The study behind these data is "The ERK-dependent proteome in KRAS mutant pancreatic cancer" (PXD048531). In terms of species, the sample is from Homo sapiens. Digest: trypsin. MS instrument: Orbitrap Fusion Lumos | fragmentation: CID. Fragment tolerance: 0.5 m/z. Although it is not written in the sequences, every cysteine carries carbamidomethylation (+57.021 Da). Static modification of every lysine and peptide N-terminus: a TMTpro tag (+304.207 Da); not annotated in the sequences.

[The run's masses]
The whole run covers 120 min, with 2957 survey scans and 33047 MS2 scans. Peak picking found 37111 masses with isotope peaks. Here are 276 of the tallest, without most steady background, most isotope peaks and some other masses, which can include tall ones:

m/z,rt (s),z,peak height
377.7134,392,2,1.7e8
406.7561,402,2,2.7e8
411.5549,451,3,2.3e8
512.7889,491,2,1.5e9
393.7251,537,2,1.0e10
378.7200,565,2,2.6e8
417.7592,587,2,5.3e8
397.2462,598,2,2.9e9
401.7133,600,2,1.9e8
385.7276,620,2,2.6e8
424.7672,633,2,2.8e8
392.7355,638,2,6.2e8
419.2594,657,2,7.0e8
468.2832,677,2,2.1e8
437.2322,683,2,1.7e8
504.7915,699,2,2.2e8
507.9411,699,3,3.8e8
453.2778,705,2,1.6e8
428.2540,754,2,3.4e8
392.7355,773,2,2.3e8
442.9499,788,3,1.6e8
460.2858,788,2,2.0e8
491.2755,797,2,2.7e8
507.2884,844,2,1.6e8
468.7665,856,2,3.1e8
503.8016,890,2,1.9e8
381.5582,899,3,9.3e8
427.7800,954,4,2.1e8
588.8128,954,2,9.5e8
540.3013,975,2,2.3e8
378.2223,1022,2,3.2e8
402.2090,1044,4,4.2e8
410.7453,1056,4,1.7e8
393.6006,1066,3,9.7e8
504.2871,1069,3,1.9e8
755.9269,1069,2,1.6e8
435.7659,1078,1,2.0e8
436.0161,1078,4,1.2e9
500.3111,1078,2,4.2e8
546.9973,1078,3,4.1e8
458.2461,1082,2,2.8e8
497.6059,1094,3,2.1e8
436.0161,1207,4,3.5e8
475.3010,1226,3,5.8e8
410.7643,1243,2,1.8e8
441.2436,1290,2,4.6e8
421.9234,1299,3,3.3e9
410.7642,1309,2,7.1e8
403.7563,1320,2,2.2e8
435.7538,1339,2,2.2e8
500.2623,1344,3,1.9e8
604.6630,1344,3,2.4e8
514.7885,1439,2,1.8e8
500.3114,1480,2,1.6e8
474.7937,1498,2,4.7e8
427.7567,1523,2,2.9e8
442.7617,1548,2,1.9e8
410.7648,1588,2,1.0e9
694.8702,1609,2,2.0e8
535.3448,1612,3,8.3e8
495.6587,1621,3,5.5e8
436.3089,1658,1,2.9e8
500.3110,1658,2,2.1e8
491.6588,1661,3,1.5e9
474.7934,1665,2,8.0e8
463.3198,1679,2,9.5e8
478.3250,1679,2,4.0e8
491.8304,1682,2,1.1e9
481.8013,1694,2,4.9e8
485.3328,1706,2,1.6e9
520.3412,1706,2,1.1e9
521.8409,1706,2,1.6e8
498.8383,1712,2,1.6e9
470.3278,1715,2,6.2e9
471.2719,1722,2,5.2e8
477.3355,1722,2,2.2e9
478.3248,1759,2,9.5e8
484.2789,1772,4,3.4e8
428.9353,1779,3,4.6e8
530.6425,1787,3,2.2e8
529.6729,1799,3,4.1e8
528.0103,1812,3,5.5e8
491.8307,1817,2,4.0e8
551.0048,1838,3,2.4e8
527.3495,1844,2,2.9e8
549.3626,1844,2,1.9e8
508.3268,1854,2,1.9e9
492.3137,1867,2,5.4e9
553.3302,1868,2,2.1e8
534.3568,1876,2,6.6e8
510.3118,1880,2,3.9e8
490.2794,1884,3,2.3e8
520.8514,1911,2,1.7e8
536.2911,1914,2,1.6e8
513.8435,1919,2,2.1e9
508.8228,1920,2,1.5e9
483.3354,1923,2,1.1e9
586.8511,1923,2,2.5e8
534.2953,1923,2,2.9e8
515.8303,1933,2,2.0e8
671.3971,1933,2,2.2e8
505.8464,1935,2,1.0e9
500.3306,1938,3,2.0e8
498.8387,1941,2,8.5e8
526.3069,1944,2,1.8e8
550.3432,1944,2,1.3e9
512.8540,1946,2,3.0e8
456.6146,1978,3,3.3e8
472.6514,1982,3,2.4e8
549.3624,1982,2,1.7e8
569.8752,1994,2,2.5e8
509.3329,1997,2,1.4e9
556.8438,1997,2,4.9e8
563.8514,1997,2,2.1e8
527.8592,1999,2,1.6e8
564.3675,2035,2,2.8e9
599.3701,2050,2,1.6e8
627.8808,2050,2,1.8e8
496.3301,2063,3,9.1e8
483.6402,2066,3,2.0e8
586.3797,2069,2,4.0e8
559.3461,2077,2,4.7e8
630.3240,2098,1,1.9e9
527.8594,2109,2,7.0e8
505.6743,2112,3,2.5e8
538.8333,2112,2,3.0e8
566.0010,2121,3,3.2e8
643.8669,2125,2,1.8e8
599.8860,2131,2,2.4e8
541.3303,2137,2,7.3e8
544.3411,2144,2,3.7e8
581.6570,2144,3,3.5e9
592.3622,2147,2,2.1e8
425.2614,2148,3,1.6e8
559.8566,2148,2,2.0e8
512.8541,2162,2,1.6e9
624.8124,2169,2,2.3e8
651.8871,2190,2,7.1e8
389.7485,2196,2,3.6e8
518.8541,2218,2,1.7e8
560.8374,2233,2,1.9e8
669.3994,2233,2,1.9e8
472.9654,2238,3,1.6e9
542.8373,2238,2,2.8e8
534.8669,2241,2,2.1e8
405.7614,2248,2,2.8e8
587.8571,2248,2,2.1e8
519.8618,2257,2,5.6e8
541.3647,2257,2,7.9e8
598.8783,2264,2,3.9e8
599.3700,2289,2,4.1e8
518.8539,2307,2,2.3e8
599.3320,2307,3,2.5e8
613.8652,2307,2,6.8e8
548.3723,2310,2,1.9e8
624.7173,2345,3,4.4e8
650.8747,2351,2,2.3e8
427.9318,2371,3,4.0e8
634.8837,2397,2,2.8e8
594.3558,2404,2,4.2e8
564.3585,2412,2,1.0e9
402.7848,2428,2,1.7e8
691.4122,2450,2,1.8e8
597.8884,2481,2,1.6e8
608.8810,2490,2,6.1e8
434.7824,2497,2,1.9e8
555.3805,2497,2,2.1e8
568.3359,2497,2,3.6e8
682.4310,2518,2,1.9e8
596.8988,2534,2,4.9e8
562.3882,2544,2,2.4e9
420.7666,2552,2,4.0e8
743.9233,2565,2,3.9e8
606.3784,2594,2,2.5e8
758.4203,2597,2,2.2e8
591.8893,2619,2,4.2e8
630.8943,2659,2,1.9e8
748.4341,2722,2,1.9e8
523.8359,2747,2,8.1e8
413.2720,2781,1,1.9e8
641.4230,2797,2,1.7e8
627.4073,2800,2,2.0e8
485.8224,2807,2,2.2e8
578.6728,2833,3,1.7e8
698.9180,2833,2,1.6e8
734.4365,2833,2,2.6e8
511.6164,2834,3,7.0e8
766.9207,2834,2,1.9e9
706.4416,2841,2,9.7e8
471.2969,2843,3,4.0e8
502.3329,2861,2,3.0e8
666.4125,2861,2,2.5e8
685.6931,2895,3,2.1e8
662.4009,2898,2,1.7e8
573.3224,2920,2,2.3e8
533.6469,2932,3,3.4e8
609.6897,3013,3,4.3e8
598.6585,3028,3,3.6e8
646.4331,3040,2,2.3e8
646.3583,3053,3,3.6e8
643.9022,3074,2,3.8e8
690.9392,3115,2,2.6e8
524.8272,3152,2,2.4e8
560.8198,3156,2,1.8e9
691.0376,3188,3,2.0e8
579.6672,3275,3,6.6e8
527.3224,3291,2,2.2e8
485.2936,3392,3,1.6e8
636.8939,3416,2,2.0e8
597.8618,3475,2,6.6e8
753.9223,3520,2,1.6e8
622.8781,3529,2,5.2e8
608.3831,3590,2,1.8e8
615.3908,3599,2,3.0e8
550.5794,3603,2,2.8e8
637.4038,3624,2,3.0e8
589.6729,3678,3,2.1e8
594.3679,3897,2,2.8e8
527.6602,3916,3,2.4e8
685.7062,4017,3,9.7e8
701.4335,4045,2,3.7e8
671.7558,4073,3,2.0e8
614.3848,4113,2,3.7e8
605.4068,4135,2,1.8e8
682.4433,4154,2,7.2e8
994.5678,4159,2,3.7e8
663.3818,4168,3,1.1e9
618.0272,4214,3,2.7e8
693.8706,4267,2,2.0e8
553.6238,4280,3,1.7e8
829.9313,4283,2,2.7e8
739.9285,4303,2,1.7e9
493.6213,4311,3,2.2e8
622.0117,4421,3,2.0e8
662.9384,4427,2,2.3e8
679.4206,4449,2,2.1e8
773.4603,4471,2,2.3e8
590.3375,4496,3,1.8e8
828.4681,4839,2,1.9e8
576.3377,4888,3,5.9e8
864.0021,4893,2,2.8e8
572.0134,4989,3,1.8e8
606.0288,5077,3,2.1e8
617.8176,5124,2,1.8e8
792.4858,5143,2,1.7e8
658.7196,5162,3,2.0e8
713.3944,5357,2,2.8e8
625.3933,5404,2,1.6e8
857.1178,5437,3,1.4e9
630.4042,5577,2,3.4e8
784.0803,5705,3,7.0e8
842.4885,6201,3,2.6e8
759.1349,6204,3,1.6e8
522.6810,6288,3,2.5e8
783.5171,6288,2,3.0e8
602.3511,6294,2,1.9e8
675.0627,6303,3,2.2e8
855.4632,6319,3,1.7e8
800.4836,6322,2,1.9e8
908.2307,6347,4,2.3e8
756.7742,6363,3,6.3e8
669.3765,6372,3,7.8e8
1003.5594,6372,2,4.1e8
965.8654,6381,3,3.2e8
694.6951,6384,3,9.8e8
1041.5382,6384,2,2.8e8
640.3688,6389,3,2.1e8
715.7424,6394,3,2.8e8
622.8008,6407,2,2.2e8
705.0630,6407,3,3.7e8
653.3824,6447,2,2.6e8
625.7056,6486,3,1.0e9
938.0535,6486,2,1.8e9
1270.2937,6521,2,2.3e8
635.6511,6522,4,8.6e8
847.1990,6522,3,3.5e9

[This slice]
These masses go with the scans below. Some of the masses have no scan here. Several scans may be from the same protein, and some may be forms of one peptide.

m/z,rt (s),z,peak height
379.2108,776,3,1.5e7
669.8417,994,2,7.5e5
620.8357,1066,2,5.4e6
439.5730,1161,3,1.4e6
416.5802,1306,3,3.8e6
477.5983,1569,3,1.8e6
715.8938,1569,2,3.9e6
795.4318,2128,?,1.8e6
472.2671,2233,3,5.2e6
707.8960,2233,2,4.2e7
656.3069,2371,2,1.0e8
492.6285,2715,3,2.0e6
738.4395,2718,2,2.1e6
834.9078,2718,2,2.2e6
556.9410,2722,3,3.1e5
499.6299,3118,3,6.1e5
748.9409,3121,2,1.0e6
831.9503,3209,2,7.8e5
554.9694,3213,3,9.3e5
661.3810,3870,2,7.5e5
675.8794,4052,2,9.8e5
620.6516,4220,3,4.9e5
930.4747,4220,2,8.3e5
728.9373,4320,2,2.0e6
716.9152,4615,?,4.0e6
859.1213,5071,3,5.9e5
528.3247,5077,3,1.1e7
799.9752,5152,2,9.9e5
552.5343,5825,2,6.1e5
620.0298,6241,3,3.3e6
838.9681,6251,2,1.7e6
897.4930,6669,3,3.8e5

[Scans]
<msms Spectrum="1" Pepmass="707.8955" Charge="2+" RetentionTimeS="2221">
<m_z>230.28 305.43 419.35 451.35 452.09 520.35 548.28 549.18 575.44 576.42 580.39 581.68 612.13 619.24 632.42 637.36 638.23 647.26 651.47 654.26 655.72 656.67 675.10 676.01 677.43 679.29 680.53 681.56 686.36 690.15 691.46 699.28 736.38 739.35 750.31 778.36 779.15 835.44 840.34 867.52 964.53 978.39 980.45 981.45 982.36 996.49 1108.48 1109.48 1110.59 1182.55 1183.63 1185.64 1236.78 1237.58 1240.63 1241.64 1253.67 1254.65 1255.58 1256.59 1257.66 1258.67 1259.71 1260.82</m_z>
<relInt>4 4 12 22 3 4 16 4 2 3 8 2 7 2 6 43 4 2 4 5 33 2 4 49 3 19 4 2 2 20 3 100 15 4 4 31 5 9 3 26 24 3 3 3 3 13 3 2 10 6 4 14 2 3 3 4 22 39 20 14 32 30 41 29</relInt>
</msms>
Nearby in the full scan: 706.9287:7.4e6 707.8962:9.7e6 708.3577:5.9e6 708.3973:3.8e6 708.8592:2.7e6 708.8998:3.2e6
Labelled peaks:
- 451.35: y1 +K
- 580.39: y2 +E
- 637.36: y3 +G
- 736.38: y4 +V
- 867.52: y5 +M
- 996.49: y6 +E
- 419.35: b1 +N
- 548.28: b2 +E
- 679.29: b3 +M
- 778.36: b4 +V
- 835.44: b5 +G
- 964.53: b6 +E
- 520.35: a2
- 651.47: a3
- 699.28: precursor-H2O 2+
- 549.18: b2 isotope
- 638.23: y3 isotope
Putative peptide: NEMVGEK
How sure: very high, 99%
Protein: Histidine--tRNA ligase, cytoplasmic (HARS1, P12081)

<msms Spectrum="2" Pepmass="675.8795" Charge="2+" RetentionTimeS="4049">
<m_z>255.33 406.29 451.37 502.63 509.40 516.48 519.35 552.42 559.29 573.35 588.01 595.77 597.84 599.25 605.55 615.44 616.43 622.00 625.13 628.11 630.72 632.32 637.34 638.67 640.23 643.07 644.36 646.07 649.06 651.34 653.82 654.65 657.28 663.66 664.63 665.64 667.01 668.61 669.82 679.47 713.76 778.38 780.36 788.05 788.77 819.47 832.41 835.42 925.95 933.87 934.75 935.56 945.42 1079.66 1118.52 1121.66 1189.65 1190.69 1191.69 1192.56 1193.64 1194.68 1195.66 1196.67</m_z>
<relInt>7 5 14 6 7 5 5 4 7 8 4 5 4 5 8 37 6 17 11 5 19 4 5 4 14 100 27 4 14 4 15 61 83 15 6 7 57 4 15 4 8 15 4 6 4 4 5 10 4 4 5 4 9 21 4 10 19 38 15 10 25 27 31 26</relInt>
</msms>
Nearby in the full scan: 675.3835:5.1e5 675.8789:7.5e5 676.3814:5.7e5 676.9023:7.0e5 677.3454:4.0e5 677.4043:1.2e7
Labelled peaks:
- 516.48: y4
- 573.35: y5 +G
- 832.41: y7 +CV
- 945.42: y8 +L
- 406.29: b1 +T
- 519.35: b2 +L
- 679.47: b3 +C
- 778.38: b4 +V
- 835.42: b5 +G
- 1079.66: b7 +PF
- 651.34: a3
- 667.01: precursor-H2O 2+
Putative peptide: TLCVGPFPR
How sure: high, 90%
Protein: Activated CDC42 kinase 1 (TNK2, Q07912)

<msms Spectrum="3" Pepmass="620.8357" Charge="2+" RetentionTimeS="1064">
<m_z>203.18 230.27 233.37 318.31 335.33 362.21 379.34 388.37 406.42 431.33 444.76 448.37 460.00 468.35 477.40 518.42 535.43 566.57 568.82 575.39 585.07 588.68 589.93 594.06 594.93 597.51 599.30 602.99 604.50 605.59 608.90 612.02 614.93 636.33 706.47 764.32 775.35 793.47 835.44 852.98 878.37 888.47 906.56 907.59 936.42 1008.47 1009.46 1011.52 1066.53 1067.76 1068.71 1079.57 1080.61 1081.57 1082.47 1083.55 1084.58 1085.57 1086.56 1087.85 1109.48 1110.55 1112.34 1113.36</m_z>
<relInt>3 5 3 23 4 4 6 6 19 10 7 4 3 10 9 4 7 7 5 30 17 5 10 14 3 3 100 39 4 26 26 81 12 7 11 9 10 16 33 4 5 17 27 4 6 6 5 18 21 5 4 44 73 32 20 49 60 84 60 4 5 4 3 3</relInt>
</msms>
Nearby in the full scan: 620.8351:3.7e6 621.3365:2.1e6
Labelled peaks:
- 335.33: y2 +CR
- 448.37: y3 +I
- 535.43: y4 +S
- 636.33: y5 +T
- 764.32: y6 +Q
- 835.44: y7 +A
- 406.42: b1 +T
- 477.40: b2 +A
- 605.59: b3 +Q
- 706.47: b4 +T
- 793.47: b5 +S
- 906.56: b6 +I
- 1066.53: b7 +C
- 431.33: y3-NH3
- 888.47: b6-H2O
- 612.02: precursor-H2O 2+
- 907.59: b6 isotope
Putative peptide: TAQTSICR
How sure: very high, 99%
Protein: Probable E3 ubiquitin-protein ligase HECTD4 (HECTD4, Q9Y4D8)

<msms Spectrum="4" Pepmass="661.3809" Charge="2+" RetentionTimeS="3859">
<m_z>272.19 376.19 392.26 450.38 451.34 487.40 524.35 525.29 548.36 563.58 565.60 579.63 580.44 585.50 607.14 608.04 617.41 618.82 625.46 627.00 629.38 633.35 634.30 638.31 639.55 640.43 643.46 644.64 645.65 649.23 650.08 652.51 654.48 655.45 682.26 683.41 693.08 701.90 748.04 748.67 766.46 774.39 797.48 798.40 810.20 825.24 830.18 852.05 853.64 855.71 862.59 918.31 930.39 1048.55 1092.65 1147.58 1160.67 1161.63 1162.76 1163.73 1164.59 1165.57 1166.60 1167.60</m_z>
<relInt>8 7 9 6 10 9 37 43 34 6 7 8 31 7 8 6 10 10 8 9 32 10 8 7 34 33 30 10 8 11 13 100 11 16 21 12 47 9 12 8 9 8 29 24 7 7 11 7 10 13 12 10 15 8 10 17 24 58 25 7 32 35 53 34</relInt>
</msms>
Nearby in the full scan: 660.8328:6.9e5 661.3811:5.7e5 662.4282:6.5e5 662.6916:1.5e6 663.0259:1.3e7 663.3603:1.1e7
Labelled peaks:
- 774.39: y6
- 930.39: y8 +GV
- 392.26: b1 +S
- 548.36: b3 +GV
- 862.59: b6 +ISN
- 1048.55: b7 +W
- 1147.58: b8 +V
- 643.46: b4-H2O or y5-H2O
- 652.51: precursor-H2O 2+
Putative peptide: SGVISNWVR
How sure: moderate, 70%
Other candidates: none of these, very low, 30%
Protein: Mediator of RNA polymerase II transcription subunit 13 (MED13, Q9UHV7), if the peptide is right

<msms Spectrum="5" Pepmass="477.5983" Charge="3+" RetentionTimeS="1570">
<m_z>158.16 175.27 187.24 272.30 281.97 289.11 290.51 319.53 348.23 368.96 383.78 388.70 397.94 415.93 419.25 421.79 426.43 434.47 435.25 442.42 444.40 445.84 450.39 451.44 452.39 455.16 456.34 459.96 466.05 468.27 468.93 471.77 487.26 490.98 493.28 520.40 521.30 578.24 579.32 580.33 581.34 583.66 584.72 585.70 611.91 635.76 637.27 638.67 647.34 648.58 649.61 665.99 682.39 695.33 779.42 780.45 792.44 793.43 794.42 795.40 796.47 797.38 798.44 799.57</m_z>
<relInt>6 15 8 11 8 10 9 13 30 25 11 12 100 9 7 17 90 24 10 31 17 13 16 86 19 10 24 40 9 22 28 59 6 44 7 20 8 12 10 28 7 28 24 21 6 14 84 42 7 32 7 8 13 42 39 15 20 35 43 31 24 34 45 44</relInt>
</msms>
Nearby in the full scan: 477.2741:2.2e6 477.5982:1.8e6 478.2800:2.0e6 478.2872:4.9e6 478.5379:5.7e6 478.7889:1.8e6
Relative to scan 1, this peptide measures about 16.00 Da heavier. The peaks in common include scan 1's b1, y1, y2 and y3. Moved by the same mass: that scan's b3 to 695.33, b4 to 794.42.
Labelled peaks:
- 451.44: y1 +K
- 580.33: y2 +E
- 637.27: y3 +G
- 368.96: y4 2+ +V
- 442.42: y5 2+ +M(+15.99)
- 419.25: b1 +N
- 695.33: b3 +EM(+15.99)
- 794.42: b4 +V
- 397.94: b4 2+
- 426.43: b5 2+ +G
- 490.98: b6 2+ +E
- 388.70: b4-H2O 2+
- 520.40: a2
- 471.77: precursor-H2O 3+
- 452.39: y1 isotope
- 581.34: y2 isotope
Putative peptide: NEM(+15.99)VGEK
How sure: very high, 99%
Protein: Histidine--tRNA ligase, cytoplasmic (HARS1, P12081)

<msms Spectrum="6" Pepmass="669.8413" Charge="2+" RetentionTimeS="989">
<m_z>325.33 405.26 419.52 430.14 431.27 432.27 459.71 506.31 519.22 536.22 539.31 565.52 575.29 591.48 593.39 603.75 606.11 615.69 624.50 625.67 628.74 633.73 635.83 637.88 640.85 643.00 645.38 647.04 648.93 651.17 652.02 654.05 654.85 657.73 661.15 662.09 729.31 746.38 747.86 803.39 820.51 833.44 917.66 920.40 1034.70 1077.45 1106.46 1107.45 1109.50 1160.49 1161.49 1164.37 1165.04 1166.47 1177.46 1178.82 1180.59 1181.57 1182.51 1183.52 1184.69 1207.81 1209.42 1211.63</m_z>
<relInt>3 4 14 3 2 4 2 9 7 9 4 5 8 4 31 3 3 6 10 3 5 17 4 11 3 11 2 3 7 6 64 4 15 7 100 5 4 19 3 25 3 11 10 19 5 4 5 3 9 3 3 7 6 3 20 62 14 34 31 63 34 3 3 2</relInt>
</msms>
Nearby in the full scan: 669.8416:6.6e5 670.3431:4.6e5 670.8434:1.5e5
Labelled peaks:
- 536.22: y4
- 325.33: y5 2+ +I
- 746.38: y6 +P
- 833.44: y7 +S
- 920.40: y8 +S
- 506.31: b2 +NS
- 593.39: b3 +S
- 803.39: b5 +PI
- 917.66: b6 +N
- 1077.45: b7 +C
- 405.26: y3-NH3
- 519.22: y4-NH3
- 729.31: y6-NH3
- 575.29: b3-H2O
- 661.15: precursor-H2O 2+
Putative peptide: NSSPINCSR
How sure: very high, 99%
Protein: ETS-related transcription factor Elf-2 (ELF2, Q15723)

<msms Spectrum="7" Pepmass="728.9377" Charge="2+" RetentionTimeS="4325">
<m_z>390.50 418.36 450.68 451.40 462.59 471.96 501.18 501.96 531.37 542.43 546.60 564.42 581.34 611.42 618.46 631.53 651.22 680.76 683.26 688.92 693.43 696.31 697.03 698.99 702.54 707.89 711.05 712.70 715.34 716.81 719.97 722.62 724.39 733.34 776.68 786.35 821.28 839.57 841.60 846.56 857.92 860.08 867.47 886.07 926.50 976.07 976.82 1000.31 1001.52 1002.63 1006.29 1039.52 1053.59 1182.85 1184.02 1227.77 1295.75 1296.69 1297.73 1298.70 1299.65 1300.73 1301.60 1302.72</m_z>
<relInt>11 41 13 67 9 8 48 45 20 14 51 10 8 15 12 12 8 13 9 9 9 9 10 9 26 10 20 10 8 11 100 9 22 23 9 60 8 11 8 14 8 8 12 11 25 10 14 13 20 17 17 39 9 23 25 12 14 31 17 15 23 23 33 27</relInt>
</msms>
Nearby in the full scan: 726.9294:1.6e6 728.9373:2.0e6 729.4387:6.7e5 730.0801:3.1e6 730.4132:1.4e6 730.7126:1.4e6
Labelled peaks:
- 451.40: y1 +K
- 564.42: y2 +L
- 724.39: y3 +C
- 839.57: y4 +D
- 926.50: y5 +S
- 1039.52: y6 +L
- 418.36: b1 +L
- 531.37: b2 +L
- 618.46: b3 +S
- 733.34: b4 +D
- 715.34: b4-H2O
- 719.97: precursor-H2O 2+
Putative peptide: LLSDCLK
How sure: low, 50%
Other candidates: IISDLCK, very low, 35%; none of these, very low, 15%
More than one sequence is compatible with the scan.
Protein: Serine/threonine-protein kinase A-Raf (ARAF, P10398), if the peptide is right

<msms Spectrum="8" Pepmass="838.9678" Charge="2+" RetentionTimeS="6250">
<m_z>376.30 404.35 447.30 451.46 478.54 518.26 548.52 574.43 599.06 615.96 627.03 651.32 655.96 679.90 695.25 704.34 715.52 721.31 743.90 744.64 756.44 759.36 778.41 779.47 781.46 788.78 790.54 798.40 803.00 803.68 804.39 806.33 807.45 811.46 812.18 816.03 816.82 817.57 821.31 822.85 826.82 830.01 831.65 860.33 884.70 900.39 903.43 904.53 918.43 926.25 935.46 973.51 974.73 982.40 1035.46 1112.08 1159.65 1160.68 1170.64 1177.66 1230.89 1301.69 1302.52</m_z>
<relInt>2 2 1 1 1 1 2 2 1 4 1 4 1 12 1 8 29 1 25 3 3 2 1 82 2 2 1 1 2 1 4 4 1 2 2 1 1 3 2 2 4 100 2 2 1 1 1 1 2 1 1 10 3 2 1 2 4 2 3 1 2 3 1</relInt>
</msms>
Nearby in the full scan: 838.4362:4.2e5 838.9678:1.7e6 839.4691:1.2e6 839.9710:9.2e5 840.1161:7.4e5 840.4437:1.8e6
Labelled peaks:
- 704.34: y8
- 973.51: b7
- 1159.65: b8 +W
- 830.01: precursor-H2O 2+
- 1160.68: b8 isotope
Putative peptide: AGQVVTIWAAGAGAT
How sure: high, 95%
Protein: Prelamin-A/C (LMNA, P02545)

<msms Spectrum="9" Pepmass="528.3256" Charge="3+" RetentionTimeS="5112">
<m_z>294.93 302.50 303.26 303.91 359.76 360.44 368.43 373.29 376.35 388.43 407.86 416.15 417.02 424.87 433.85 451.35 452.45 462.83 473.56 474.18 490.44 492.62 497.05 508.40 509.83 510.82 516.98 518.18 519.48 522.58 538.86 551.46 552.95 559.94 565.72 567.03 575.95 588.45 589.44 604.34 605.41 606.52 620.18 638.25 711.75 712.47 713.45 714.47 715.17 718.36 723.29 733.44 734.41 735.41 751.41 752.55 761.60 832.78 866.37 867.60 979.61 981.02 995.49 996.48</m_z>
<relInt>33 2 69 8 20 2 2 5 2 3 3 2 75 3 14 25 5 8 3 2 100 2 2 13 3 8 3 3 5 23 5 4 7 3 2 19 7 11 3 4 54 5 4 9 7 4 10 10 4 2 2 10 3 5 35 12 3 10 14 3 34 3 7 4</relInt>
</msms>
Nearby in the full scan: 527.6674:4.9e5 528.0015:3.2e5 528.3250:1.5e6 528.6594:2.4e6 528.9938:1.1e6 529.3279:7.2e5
Labelled peaks:
- 451.35: y1 +K
- 588.45: y2 +H
- 294.93: y2 2+
- 735.41: y3 +F
- 417.02: y4 2+ +P
- 473.56: y5 2+ +I
- 516.98: y6 2+ +S
- 551.46: b2 +VF
- 638.25: b3 +S
- 751.41: b4 +I
- 995.49: b6 +PF
- 567.03: b7 2+ +H
- 733.44: b4-H2O
- 522.58: precursor-H2O 3+
- 452.45: y1 isotope
- 589.44: y2 isotope
- 734.41: b4-H2O isotope
- 752.55: b4 isotope
- 996.48: b6 isotope
Putative peptide: VFSIPFHK
How sure: very high, 99%
Protein: Integrin alpha-2 (ITGA2, P17301)

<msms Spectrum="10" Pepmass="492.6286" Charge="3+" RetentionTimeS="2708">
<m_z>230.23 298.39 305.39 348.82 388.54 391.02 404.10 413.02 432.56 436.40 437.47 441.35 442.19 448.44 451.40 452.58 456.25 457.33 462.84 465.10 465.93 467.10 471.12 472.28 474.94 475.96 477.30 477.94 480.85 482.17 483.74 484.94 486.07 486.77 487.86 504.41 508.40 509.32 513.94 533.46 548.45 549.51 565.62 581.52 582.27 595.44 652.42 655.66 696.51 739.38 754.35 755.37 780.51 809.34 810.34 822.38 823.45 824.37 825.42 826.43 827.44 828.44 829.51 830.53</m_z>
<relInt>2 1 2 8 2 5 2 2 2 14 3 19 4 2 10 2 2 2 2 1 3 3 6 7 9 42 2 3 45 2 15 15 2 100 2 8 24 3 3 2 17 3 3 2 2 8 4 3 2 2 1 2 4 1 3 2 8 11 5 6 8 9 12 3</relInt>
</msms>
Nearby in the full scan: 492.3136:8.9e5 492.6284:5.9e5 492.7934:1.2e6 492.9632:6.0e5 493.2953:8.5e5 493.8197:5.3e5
Labelled peaks:
- 451.40: y1 +K
- 508.40: y2 +G
- 595.44: y3 +S
- 696.51: y4 +T
- 348.82: y4 2+
- 448.44: y6 2+ +AQ
- 581.52: b2 +YL
- 652.42: b3 +A
- 780.51: b4 +Q
- 441.35: b5 2+ +T
- 475.96: b6-H2O 2+
- 504.41: b7-H2O 2+
- 486.77: precursor-H2O 3+
- 452.58: y1 isotope
- 509.32: y2 isotope
Putative peptide: YLAQTSGK
How sure: very high, 99%
Protein: Glutathione peroxidase 7 (GPX7, Q96SL4)

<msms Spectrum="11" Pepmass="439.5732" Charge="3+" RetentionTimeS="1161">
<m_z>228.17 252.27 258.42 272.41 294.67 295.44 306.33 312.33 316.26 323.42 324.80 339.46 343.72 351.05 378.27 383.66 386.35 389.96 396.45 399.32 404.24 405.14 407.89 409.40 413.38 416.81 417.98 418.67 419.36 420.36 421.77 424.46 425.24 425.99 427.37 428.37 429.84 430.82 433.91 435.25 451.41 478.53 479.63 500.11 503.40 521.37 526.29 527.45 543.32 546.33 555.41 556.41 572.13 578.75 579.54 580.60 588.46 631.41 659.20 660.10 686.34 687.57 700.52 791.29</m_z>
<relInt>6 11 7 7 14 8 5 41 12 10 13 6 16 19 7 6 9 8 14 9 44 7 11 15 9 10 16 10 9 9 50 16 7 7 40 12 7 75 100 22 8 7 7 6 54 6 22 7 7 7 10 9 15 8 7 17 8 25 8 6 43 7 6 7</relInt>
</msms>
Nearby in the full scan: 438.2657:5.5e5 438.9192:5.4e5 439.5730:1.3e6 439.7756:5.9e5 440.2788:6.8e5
Labelled peaks:
- 312.33: y2 +HR
- 427.37: y3 +D
- 526.29: y4 +V
- 686.34: y5 +C
- 343.72: y5 2+
- 407.89: y6 2+ +Q
- 404.24: b1 +V
- 631.41: b3 +VQ
- 396.45: b4 2+ +C
- 572.13: b7 2+ +VDH
- 503.40: b2 or b6 2+
- 433.91: precursor-H2O 3+
- 405.14: b1 isotope
- 428.37: y3 isotope
- 527.45: y4 isotope
Putative peptide: VVQCVDHR
How sure: very high, 99%
Protein: Dual specificity protein kinase CLK2 (CLK2, P49760)

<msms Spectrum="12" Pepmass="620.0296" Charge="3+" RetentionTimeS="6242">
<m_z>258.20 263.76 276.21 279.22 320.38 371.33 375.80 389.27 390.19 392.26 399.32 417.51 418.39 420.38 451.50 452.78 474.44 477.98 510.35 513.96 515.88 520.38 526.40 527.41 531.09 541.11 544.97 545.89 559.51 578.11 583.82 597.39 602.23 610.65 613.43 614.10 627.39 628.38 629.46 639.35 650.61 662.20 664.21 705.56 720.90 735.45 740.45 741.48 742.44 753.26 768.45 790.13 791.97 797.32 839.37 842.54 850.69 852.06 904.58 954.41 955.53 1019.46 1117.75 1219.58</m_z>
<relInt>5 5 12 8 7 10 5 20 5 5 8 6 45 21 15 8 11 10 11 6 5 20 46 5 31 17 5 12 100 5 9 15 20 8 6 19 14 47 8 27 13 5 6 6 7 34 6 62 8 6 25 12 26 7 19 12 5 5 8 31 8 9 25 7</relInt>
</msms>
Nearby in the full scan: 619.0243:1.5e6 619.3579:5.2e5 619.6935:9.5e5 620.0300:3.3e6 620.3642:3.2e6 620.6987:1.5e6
Labelled peaks:
- 276.21: y2 +TR
- 389.27: y3 +L
- 526.40: y4 +H
- 263.76: y4 2+
- 639.35: y5 +I
- 320.38: y5 2+
- 768.45: y6 +E
- 839.37: y7 +A
- 420.38: y7 2+
- 954.41: y8 +D
- 477.98: y8 2+
- 1117.75: y9 +Y
- 559.51: y9 2+
- 720.90: y12 2+ +PLL
- 418.39: b1 +I
- 628.38: b3 +PL
- 741.48: b4 +L
- 904.58: b5 +Y
- 1019.46: b6 +D
- 510.35: b6 2+
- 545.89: b7 2+ +A
- 1219.58: b8 +E
- 735.45: b10 2+ +IH
- 791.97: b11 2+ +L
- 842.54: b12 2+ +T
- 375.80: y6-H2O 2+
- 371.33: y3-H2O or b4 2+
- 614.10: precursor-H2O 3+
- 390.19: y3 isotope
- 527.41: y4 isotope
- 629.46: b3 isotope
- 742.44: b4 isotope
- 955.53: y8 isotope
Putative peptide: IPLLYDAEIHLTR
How sure: very high, 99%
Protein: Integrin alpha-2 (ITGA2, P17301)

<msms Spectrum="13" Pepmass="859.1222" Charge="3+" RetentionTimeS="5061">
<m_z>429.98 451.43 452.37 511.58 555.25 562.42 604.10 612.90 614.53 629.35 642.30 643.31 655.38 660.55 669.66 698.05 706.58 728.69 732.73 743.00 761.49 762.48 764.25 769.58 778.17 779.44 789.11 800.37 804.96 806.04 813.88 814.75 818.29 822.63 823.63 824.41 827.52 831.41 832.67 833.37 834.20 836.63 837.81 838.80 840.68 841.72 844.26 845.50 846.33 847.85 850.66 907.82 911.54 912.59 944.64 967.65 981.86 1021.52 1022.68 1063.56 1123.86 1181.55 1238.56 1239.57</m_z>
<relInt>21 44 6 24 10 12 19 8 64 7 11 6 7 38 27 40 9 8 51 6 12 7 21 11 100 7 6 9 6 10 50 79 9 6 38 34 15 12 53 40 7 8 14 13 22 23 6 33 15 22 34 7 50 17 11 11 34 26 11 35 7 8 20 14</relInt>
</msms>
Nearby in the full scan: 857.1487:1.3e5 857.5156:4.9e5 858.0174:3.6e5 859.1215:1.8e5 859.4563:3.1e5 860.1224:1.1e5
Labelled peaks:
- 451.43: y1 +K
- 761.49: y3 +FY
- 429.98: y4 2+ +P
- 1021.52: y5 +Y
- 511.58: y5 2+
- 1181.55: y6 +C
- 1238.56: y7 +G
- 833.37: y11 2+
- 967.65: y14 2+ +PTA
- 642.30: b3 +HIS
- 840.68: b5 +PT
- 911.54: b6 +A
- 1123.86: b8 +PD
- 562.42: b8 2+
- 612.90: b9 2+ +T
- 669.66: b10 2+ +L
- 698.05: b11 2+ +G
- 778.17: b12 2+ +C
- 981.86: b15 2+ +YPF
- 822.63: b5-H2O
- 604.10: b9-H2O 2+
- 660.55: b10-H2O 2+
- 850.66: b13-H2O 2+
- 614.53: y2 or a3
- 452.37: y1 isotope
- 762.48: y3 isotope
- 912.59: b6 isotope
- 1022.68: y5 isotope
- 1239.57: y7 isotope
Putative peptide: HISPTAPDTLGCYPFYK
How sure: very high, 99%
Protein: DNA polymerase delta subunit 2 (POLD2, P49005)

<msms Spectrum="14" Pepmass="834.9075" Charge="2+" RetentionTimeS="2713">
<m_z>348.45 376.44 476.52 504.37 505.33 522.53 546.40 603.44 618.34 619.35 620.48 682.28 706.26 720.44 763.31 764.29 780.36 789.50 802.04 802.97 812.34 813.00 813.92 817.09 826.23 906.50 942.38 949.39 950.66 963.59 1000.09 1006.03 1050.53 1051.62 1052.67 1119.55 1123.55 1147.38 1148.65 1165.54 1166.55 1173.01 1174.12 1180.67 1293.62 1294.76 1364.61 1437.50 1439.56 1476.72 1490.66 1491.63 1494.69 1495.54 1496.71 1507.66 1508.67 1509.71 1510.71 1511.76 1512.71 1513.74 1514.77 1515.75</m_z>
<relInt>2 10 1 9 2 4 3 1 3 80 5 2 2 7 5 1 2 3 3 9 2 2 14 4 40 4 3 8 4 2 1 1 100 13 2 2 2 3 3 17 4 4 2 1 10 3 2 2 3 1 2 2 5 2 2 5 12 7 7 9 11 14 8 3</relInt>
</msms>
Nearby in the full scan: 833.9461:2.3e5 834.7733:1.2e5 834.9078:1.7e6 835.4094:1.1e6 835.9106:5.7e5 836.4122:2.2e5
Labelled peaks:
- 546.40: y5
- 763.31: y7 +GC
- 949.39: y8 +W
- 1050.53: y9 +T
- 1165.54: y10 +N(+0.98)
- 1293.62: y11 +Q
- 376.44: b1 +A
- 504.37: b2 +Q
- 619.35: b3 +N(+0.98)
- 720.44: b4 +T
- 906.50: b5 +W
- 963.59: b6 +G
- 1123.55: b7 +C
- 1180.67: b8 +G
- 1494.69: b11 +NSL
- 1148.65: y10-NH3
- 1364.61: b10-NH3
- 1476.72: b11-H2O
- 826.23: precursor-H2O 2+
- 505.33: b2 isotope
- 620.48: b3 isotope
- 764.29: y7 isotope
- 1051.62: y9 isotope
- 1166.55: y10 isotope
- 1495.54: b11 isotope
Putative peptide: AQN(+0.98)TWGCGNSLR
How sure: very high, 98%
Protein: Prelamin-A/C (LMNA, P02545)

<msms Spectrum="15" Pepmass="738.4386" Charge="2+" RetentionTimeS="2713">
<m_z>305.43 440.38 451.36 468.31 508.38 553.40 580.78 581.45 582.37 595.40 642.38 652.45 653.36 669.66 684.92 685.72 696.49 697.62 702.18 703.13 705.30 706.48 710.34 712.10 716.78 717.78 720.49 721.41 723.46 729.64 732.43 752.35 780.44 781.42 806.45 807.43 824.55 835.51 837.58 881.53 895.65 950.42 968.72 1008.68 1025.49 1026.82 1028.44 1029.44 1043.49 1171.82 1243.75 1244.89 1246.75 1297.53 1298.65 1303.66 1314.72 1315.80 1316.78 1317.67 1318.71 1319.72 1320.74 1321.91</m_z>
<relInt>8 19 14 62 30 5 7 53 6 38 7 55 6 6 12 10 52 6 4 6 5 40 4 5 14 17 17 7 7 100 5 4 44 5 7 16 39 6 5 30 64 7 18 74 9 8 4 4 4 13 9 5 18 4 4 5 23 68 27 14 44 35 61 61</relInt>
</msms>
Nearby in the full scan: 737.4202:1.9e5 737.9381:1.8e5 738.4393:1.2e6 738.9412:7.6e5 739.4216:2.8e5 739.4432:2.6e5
The same neutral mass as scan 10, at another charge and at about the same time. The peaks in common include scan 10's b2, b3, b4, y1, y2, y3 and y4.
Labelled peaks:
- 451.36: y1 +K
- 508.38: y2 +G
- 595.40: y3 +S
- 696.49: y4 +T
- 824.55: y5 +Q
- 895.65: y6 +A
- 1008.68: y7 +L
- 468.31: b1 +Y
- 581.45: b2 +L
- 652.45: b3 +A
- 780.44: b4 +Q
- 881.53: b5 +T
- 968.72: b6 +S
- 1025.49: b7 +G
- 806.45: y5-H2O
- 807.43: y5-NH3
- 440.38: a1
- 553.40: a2
- 729.64: precursor-H2O 2+
- 582.37: b2 isotope
- 653.36: b3 isotope
- 697.62: y4 isotope
- 781.42: b4 isotope
Putative peptide: YLAQTSGK
How sure: very high, 99%
Protein: Glutathione peroxidase 7 (GPX7, Q96SL4)

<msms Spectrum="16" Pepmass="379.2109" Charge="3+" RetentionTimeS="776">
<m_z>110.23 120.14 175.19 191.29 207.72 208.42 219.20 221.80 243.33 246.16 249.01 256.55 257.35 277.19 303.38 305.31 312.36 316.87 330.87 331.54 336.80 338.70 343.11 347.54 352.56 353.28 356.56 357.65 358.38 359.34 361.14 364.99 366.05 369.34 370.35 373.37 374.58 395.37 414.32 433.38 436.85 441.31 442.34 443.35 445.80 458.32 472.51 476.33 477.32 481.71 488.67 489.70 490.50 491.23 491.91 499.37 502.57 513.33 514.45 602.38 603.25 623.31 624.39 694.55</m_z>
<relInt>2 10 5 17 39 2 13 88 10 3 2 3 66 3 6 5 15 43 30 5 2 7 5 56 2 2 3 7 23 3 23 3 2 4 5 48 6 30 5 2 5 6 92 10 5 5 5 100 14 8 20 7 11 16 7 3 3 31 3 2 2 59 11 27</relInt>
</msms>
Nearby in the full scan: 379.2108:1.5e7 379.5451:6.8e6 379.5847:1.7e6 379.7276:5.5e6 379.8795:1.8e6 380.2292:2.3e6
Labelled peaks:
- 175.19: y1 +R
- 246.16: y2 +A
- 476.33: y4 +ET
- 623.31: y5 +F
- 312.36: y5 2+
- 694.55: y6 +A
- 442.34: b1 +H
- 221.80: b1 2+
- 513.33: b2 +A
- 257.35: b2 2+
- 330.87: b3 2+ +F
- 395.37: b4 2+ +E
- 445.80: b5 2+ +T
- 481.71: b6 2+ +A
- 414.32: a1
- 347.54: y6 2+ or y3
- 373.37: precursor-H2O 3+
- 110.23: Imm-H
- 120.14: Imm-F
- 443.35: b1 isotope
- 477.32: y4 isotope
- 514.45: b2 isotope
- 624.39: y5 isotope
Putative peptide: HAFETAR
How sure: very high, 99%
Protein: Serine/threonine-protein phosphatase 1 regulatory subunit 10 (PPP1R10, Q96QC0)

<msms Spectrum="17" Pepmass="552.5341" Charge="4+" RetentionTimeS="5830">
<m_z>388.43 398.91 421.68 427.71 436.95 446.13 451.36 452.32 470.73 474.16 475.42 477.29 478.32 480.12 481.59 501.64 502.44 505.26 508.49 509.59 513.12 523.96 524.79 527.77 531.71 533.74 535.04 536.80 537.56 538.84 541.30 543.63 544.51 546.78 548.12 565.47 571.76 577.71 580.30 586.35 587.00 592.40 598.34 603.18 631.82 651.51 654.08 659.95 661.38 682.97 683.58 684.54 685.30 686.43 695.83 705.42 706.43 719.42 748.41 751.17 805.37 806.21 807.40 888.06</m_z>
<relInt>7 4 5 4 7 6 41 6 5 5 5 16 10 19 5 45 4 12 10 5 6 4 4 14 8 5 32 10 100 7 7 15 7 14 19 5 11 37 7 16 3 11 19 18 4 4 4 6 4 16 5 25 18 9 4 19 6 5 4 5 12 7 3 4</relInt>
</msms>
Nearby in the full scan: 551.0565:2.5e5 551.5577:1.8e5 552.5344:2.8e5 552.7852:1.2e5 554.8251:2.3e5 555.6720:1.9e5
Labelled peaks: -
Putative peptide: no confident match

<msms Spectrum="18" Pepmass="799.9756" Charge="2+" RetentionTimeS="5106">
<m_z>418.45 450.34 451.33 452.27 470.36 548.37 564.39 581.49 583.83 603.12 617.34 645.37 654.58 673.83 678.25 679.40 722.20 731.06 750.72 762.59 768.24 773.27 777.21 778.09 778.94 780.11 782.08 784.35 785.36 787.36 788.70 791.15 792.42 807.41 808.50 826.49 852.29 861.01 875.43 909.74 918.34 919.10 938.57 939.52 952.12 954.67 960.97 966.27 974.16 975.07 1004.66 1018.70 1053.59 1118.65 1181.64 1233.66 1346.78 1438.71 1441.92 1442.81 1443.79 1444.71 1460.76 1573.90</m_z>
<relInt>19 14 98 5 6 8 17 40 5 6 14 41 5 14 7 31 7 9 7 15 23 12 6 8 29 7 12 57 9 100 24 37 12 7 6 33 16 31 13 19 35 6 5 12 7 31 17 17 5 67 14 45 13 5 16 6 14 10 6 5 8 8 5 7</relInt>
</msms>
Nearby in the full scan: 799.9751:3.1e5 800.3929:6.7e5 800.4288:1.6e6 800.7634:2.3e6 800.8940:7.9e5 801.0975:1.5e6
Labelled peaks:
- 451.33: y1 +K
- 548.37: y2 +P
- 645.37: y3 +P
- 792.42: y4 +F
- 1018.70: y6 +PE
- 1181.64: y7 +Y
- 418.45: b1 +L
- 581.49: b2 +Y
- 807.41: b4 +PE
- 954.67: b5 +F
- 791.15: precursor-H2O 2+
- 452.27: y1 isotope
Putative peptide: LYPEFPPK
How sure: very high, 99%
Protein: Spartin (SPART, Q8N0X7)

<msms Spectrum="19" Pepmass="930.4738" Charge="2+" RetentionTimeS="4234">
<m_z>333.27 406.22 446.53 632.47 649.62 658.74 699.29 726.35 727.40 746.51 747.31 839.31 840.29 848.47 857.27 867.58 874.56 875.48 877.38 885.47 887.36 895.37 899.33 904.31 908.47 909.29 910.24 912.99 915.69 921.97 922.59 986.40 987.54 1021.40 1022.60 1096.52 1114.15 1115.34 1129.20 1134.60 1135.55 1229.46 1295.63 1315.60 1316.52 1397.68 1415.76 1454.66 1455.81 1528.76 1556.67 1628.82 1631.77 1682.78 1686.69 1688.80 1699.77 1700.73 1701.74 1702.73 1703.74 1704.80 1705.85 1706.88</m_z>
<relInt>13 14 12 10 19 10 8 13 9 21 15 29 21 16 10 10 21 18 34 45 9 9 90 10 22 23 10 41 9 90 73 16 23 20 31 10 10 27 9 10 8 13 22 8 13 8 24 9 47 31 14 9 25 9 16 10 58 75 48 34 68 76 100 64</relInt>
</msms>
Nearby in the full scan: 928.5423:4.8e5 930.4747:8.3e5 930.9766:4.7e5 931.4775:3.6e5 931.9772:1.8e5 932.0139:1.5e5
Labelled peaks:
- 333.27: y3 +ASR
- 632.47: y6 +SVI
- 746.51: y7 +N
- 874.56: y8 +Q
- 1021.40: y9 +F
- 1134.60: y10 +L
- 1454.66: y12 +CC
- 406.22: b1 +T
- 726.35: b3 +CC
- 839.31: b4 +L
- 986.40: b5 +F
- 1315.60: b8 +QNS
- 1096.52: b6-H2O
- 1397.68: b9-NH3
- 1135.55: y10 isotope
Putative peptide: TCCLFQNSVIASR
How sure: high, 90%
Protein: BLOC-2 complex member HPS5 (HPS5, Q9UPZ3)

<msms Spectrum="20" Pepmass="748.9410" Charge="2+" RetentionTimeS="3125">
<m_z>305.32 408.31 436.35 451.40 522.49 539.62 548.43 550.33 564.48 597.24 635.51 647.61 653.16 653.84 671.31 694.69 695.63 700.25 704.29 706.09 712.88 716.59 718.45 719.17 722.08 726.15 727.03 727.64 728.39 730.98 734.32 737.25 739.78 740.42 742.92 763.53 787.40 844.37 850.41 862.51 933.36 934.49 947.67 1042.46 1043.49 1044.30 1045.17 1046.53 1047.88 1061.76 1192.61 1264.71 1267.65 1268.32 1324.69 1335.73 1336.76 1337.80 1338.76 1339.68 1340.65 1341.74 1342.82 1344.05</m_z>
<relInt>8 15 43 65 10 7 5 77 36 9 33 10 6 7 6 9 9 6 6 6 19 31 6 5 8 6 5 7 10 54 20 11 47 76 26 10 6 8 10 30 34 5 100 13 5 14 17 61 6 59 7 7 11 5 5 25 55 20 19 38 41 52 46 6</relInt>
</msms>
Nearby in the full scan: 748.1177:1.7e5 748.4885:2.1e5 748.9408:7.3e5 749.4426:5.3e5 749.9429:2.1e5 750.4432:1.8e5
Labelled peaks:
- 451.40: y1 +K
- 564.48: y2 +L
- 635.51: y3 +A
- 763.53: y4 +Q
- 947.67: y6 +PS
- 1061.76: y7 +N
- 436.35: b1 +M
- 550.33: b2 +N
- 647.61: b3 +P
- 734.32: b4 +S
- 862.51: b5 +Q
- 1046.53: b7 +AL
- 844.37: b5-H2O
- 408.31: a1
- 522.49: a2 or y7-H2O 2+
- 740.42: precursor-H2O 2+
Putative peptide: MNPSQALK
How sure: very high, 99%
Protein: Integrator complex subunit 2 (INTS2, Q9H0H0)

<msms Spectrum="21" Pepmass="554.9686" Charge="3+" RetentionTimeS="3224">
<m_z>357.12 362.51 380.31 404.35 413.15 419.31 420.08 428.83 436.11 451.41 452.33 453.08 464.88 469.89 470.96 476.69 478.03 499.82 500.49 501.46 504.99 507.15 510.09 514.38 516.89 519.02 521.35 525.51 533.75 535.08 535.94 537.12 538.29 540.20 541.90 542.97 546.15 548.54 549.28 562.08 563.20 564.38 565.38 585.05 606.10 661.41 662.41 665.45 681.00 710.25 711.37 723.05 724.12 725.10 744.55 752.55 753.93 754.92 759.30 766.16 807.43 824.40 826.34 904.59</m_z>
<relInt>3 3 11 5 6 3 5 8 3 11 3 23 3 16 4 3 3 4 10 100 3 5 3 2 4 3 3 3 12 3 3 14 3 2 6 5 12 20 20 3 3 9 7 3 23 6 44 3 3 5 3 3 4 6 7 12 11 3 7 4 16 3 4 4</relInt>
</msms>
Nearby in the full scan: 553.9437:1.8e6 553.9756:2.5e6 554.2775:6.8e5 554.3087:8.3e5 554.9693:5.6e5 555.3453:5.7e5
Labelled peaks:
- 807.43: y7
- 904.59: y8 +P
- 453.08: y8 2+
- 501.46: y9 2+ +P
- 662.41: b4
- 380.31: b5 2+ +P
- 428.83: b6 2+ +P
- 549.28: precursor-H2O 3+
Putative peptide: GGNEPPPPPPPFR
How sure: very high, 98%
Protein: Serine/threonine-protein phosphatase 1 regulatory subunit 10 (PPP1R10, Q96QC0)

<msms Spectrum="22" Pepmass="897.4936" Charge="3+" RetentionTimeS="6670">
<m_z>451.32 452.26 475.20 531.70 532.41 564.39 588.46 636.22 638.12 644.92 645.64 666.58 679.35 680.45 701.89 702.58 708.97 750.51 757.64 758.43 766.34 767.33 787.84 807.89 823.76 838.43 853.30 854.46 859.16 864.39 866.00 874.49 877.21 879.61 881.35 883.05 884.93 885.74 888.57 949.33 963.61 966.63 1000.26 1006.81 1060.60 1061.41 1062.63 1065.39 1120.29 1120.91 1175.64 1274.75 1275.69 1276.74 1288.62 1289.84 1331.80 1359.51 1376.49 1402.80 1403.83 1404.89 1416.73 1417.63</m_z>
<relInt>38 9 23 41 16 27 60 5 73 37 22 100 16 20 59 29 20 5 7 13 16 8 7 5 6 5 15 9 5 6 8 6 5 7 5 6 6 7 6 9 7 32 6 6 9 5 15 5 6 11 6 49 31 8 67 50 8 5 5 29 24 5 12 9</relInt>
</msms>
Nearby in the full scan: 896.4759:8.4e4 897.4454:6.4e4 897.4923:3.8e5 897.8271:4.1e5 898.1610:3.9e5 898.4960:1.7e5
Labelled peaks:
- 451.32: y1 +K
- 564.39: y2 +L
- 679.35: y3 +D
- 766.34: y4 +S
- 1060.60: y6 +YM
- 1288.62: y8 +PM
- 644.92: y8 2+
- 680.45: y9 2+ +A
- 1416.73: y10 +G
- 708.97: y10 2+
- 758.43: y11 2+ +V
- 475.20: b6 2+
- 1062.63: b7 +L
- 1175.64: b8 +L
- 588.46: b8 2+
- 1274.75: b9 +V
- 638.12: b9 2+
- 1331.80: b10 +G
- 666.58: b10 2+
- 1402.80: b11 +A
- 701.89: b11 2+
- 750.51: b12 2+ +P
- 1120.91: b18 2+
- 888.57: b14-H2O 2+
- 452.26: y1 isotope
- 767.33: y4 isotope
- 1061.41: y6 isotope
- 1275.69: b9 isotope
- 1403.83: b11 isotope
- 1417.63: y10 isotope
Putative peptide: DTITDVLLVGAPMYMSDLK
How sure: very high, 99%
Protein: Integrin alpha-2 (ITGA2, P17301)

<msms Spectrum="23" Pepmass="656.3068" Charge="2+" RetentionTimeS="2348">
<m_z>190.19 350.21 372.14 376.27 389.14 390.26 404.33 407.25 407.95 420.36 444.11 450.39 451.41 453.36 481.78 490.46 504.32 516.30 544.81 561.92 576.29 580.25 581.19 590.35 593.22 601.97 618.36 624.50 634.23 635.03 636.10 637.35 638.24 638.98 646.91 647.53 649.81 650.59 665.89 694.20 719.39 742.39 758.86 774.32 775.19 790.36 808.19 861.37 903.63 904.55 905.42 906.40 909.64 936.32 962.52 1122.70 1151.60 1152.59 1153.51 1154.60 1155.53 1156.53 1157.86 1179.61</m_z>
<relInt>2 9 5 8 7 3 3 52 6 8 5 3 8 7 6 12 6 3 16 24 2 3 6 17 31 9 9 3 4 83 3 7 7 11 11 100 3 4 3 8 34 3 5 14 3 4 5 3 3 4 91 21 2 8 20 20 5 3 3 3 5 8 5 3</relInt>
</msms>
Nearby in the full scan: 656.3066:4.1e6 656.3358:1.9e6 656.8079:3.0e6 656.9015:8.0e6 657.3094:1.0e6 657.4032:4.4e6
Against scan 14, this peptide measures about 357.20 Da lighter. Recurring here: scan 14's b1 and b2. Moved by the same mass: that scan's y11 to 936.32 (y8 here).
Labelled peaks:
- 190.19: y2 +GN
- 350.21: y3 +C
- 407.25: y4 +G
- 593.22: y5 +W
- 694.20: y6 +T
- 936.32: y8 +QN
- 376.27: b1 +A
- 504.32: b2 +Q
- 618.36: b3 +N
- 719.39: b4 +T
- 905.42: b5 +W
- 962.52: b6 +G
- 1122.70: b7 +C
- 1179.61: b8 +G
- 389.14: y4-H2O
- 790.36: y7-H2O
- 590.35: a3
- 1151.60: a8
- 647.53: precursor-H2O 2+
- 390.26: y4-H2O isotope
- 906.40: b5 isotope
Putative peptide: AQNTWGCGN
How sure: very high, 99%
Protein: Prelamin-A/C (LMNA, P02545)

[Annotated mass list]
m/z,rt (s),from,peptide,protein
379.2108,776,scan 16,HAFETAR,PPP1R10
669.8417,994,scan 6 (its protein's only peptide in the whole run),NSSPINCSR,ELF2 (rests on one peptide)
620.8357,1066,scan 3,TAQTSICR,HECTD4
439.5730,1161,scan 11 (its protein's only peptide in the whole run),VVQCVDHR,CLK2 (rests on one peptide)
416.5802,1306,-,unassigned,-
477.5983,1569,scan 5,NEM(+15.99)VGEK,HARS1
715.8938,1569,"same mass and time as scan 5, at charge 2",NEM(+15.99)VGEK,HARS1
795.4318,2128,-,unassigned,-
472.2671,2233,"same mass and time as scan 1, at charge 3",NEMVGEK,HARS1
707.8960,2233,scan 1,NEMVGEK,HARS1
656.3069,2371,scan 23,AQNTWGCGN,LMNA
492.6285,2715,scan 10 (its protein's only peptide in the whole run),YLAQTSGK,GPX7 (rests on one peptide)
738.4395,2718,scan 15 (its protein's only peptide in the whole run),YLAQTSGK,GPX7 (rests on one peptide)
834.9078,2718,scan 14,AQN(+0.98)TWGCGNSLR,LMNA
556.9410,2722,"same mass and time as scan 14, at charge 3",AQN(+0.98)TWGCGNSLR,LMNA
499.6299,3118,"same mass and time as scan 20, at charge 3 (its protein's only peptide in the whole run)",MNPSQALK,INTS2 (rests on one peptide)
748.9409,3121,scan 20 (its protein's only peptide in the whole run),MNPSQALK,INTS2 (rests on one peptide)
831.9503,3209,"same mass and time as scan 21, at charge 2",GGNEPPPPPPPFR,PPP1R10
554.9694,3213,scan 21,GGNEPPPPPPPFR,PPP1R10
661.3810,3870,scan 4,SGVISNWVR (uncertain),"MED13, if the peptide is right"
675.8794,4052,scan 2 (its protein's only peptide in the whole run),TLCVGPFPR,TNK2 (rests on one peptide)
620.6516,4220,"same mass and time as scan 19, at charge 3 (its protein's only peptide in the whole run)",TCCLFQNSVIASR,HPS5 (rests on one peptide)
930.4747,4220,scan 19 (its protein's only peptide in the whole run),TCCLFQNSVIASR,HPS5 (rests on one peptide)
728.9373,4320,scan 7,LLSDCLK (uncertain),"ARAF, if the peptide is right"
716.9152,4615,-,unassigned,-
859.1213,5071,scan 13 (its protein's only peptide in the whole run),HISPTAPDTLGCYPFYK,POLD2 (rests on one peptide)
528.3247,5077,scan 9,VFSIPFHK,ITGA2
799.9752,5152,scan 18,LYPEFPPK,SPART
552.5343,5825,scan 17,unassigned,-
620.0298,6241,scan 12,IPLLYDAEIHLTR,ITGA2
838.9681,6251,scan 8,AGQVVTIWAAGAGAT,LMNA
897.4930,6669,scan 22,DTITDVLLVGAPMYMSDLK,ITGA2

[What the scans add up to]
- Scans 8, 14 and 23: 3 peptides of Prelamin-A/C (LMNA, P02545). These scans cover residues 491-505 and 516-527 of its 664 residues.
- Scans 9, 12 and 22: 3 peptides of Integrin alpha-2 (ITGA2, P17301). These scans cover residues 503-521, 780-787 and 930-942 of its 1181 residues.
- Scans 16 and 21: 2 peptides of Serine/threonine-protein phosphatase 1 regulatory subunit 10 (PPP1R10, Q96QC0). These scans cover residues 442-448 and 711-723 of its 940 residues.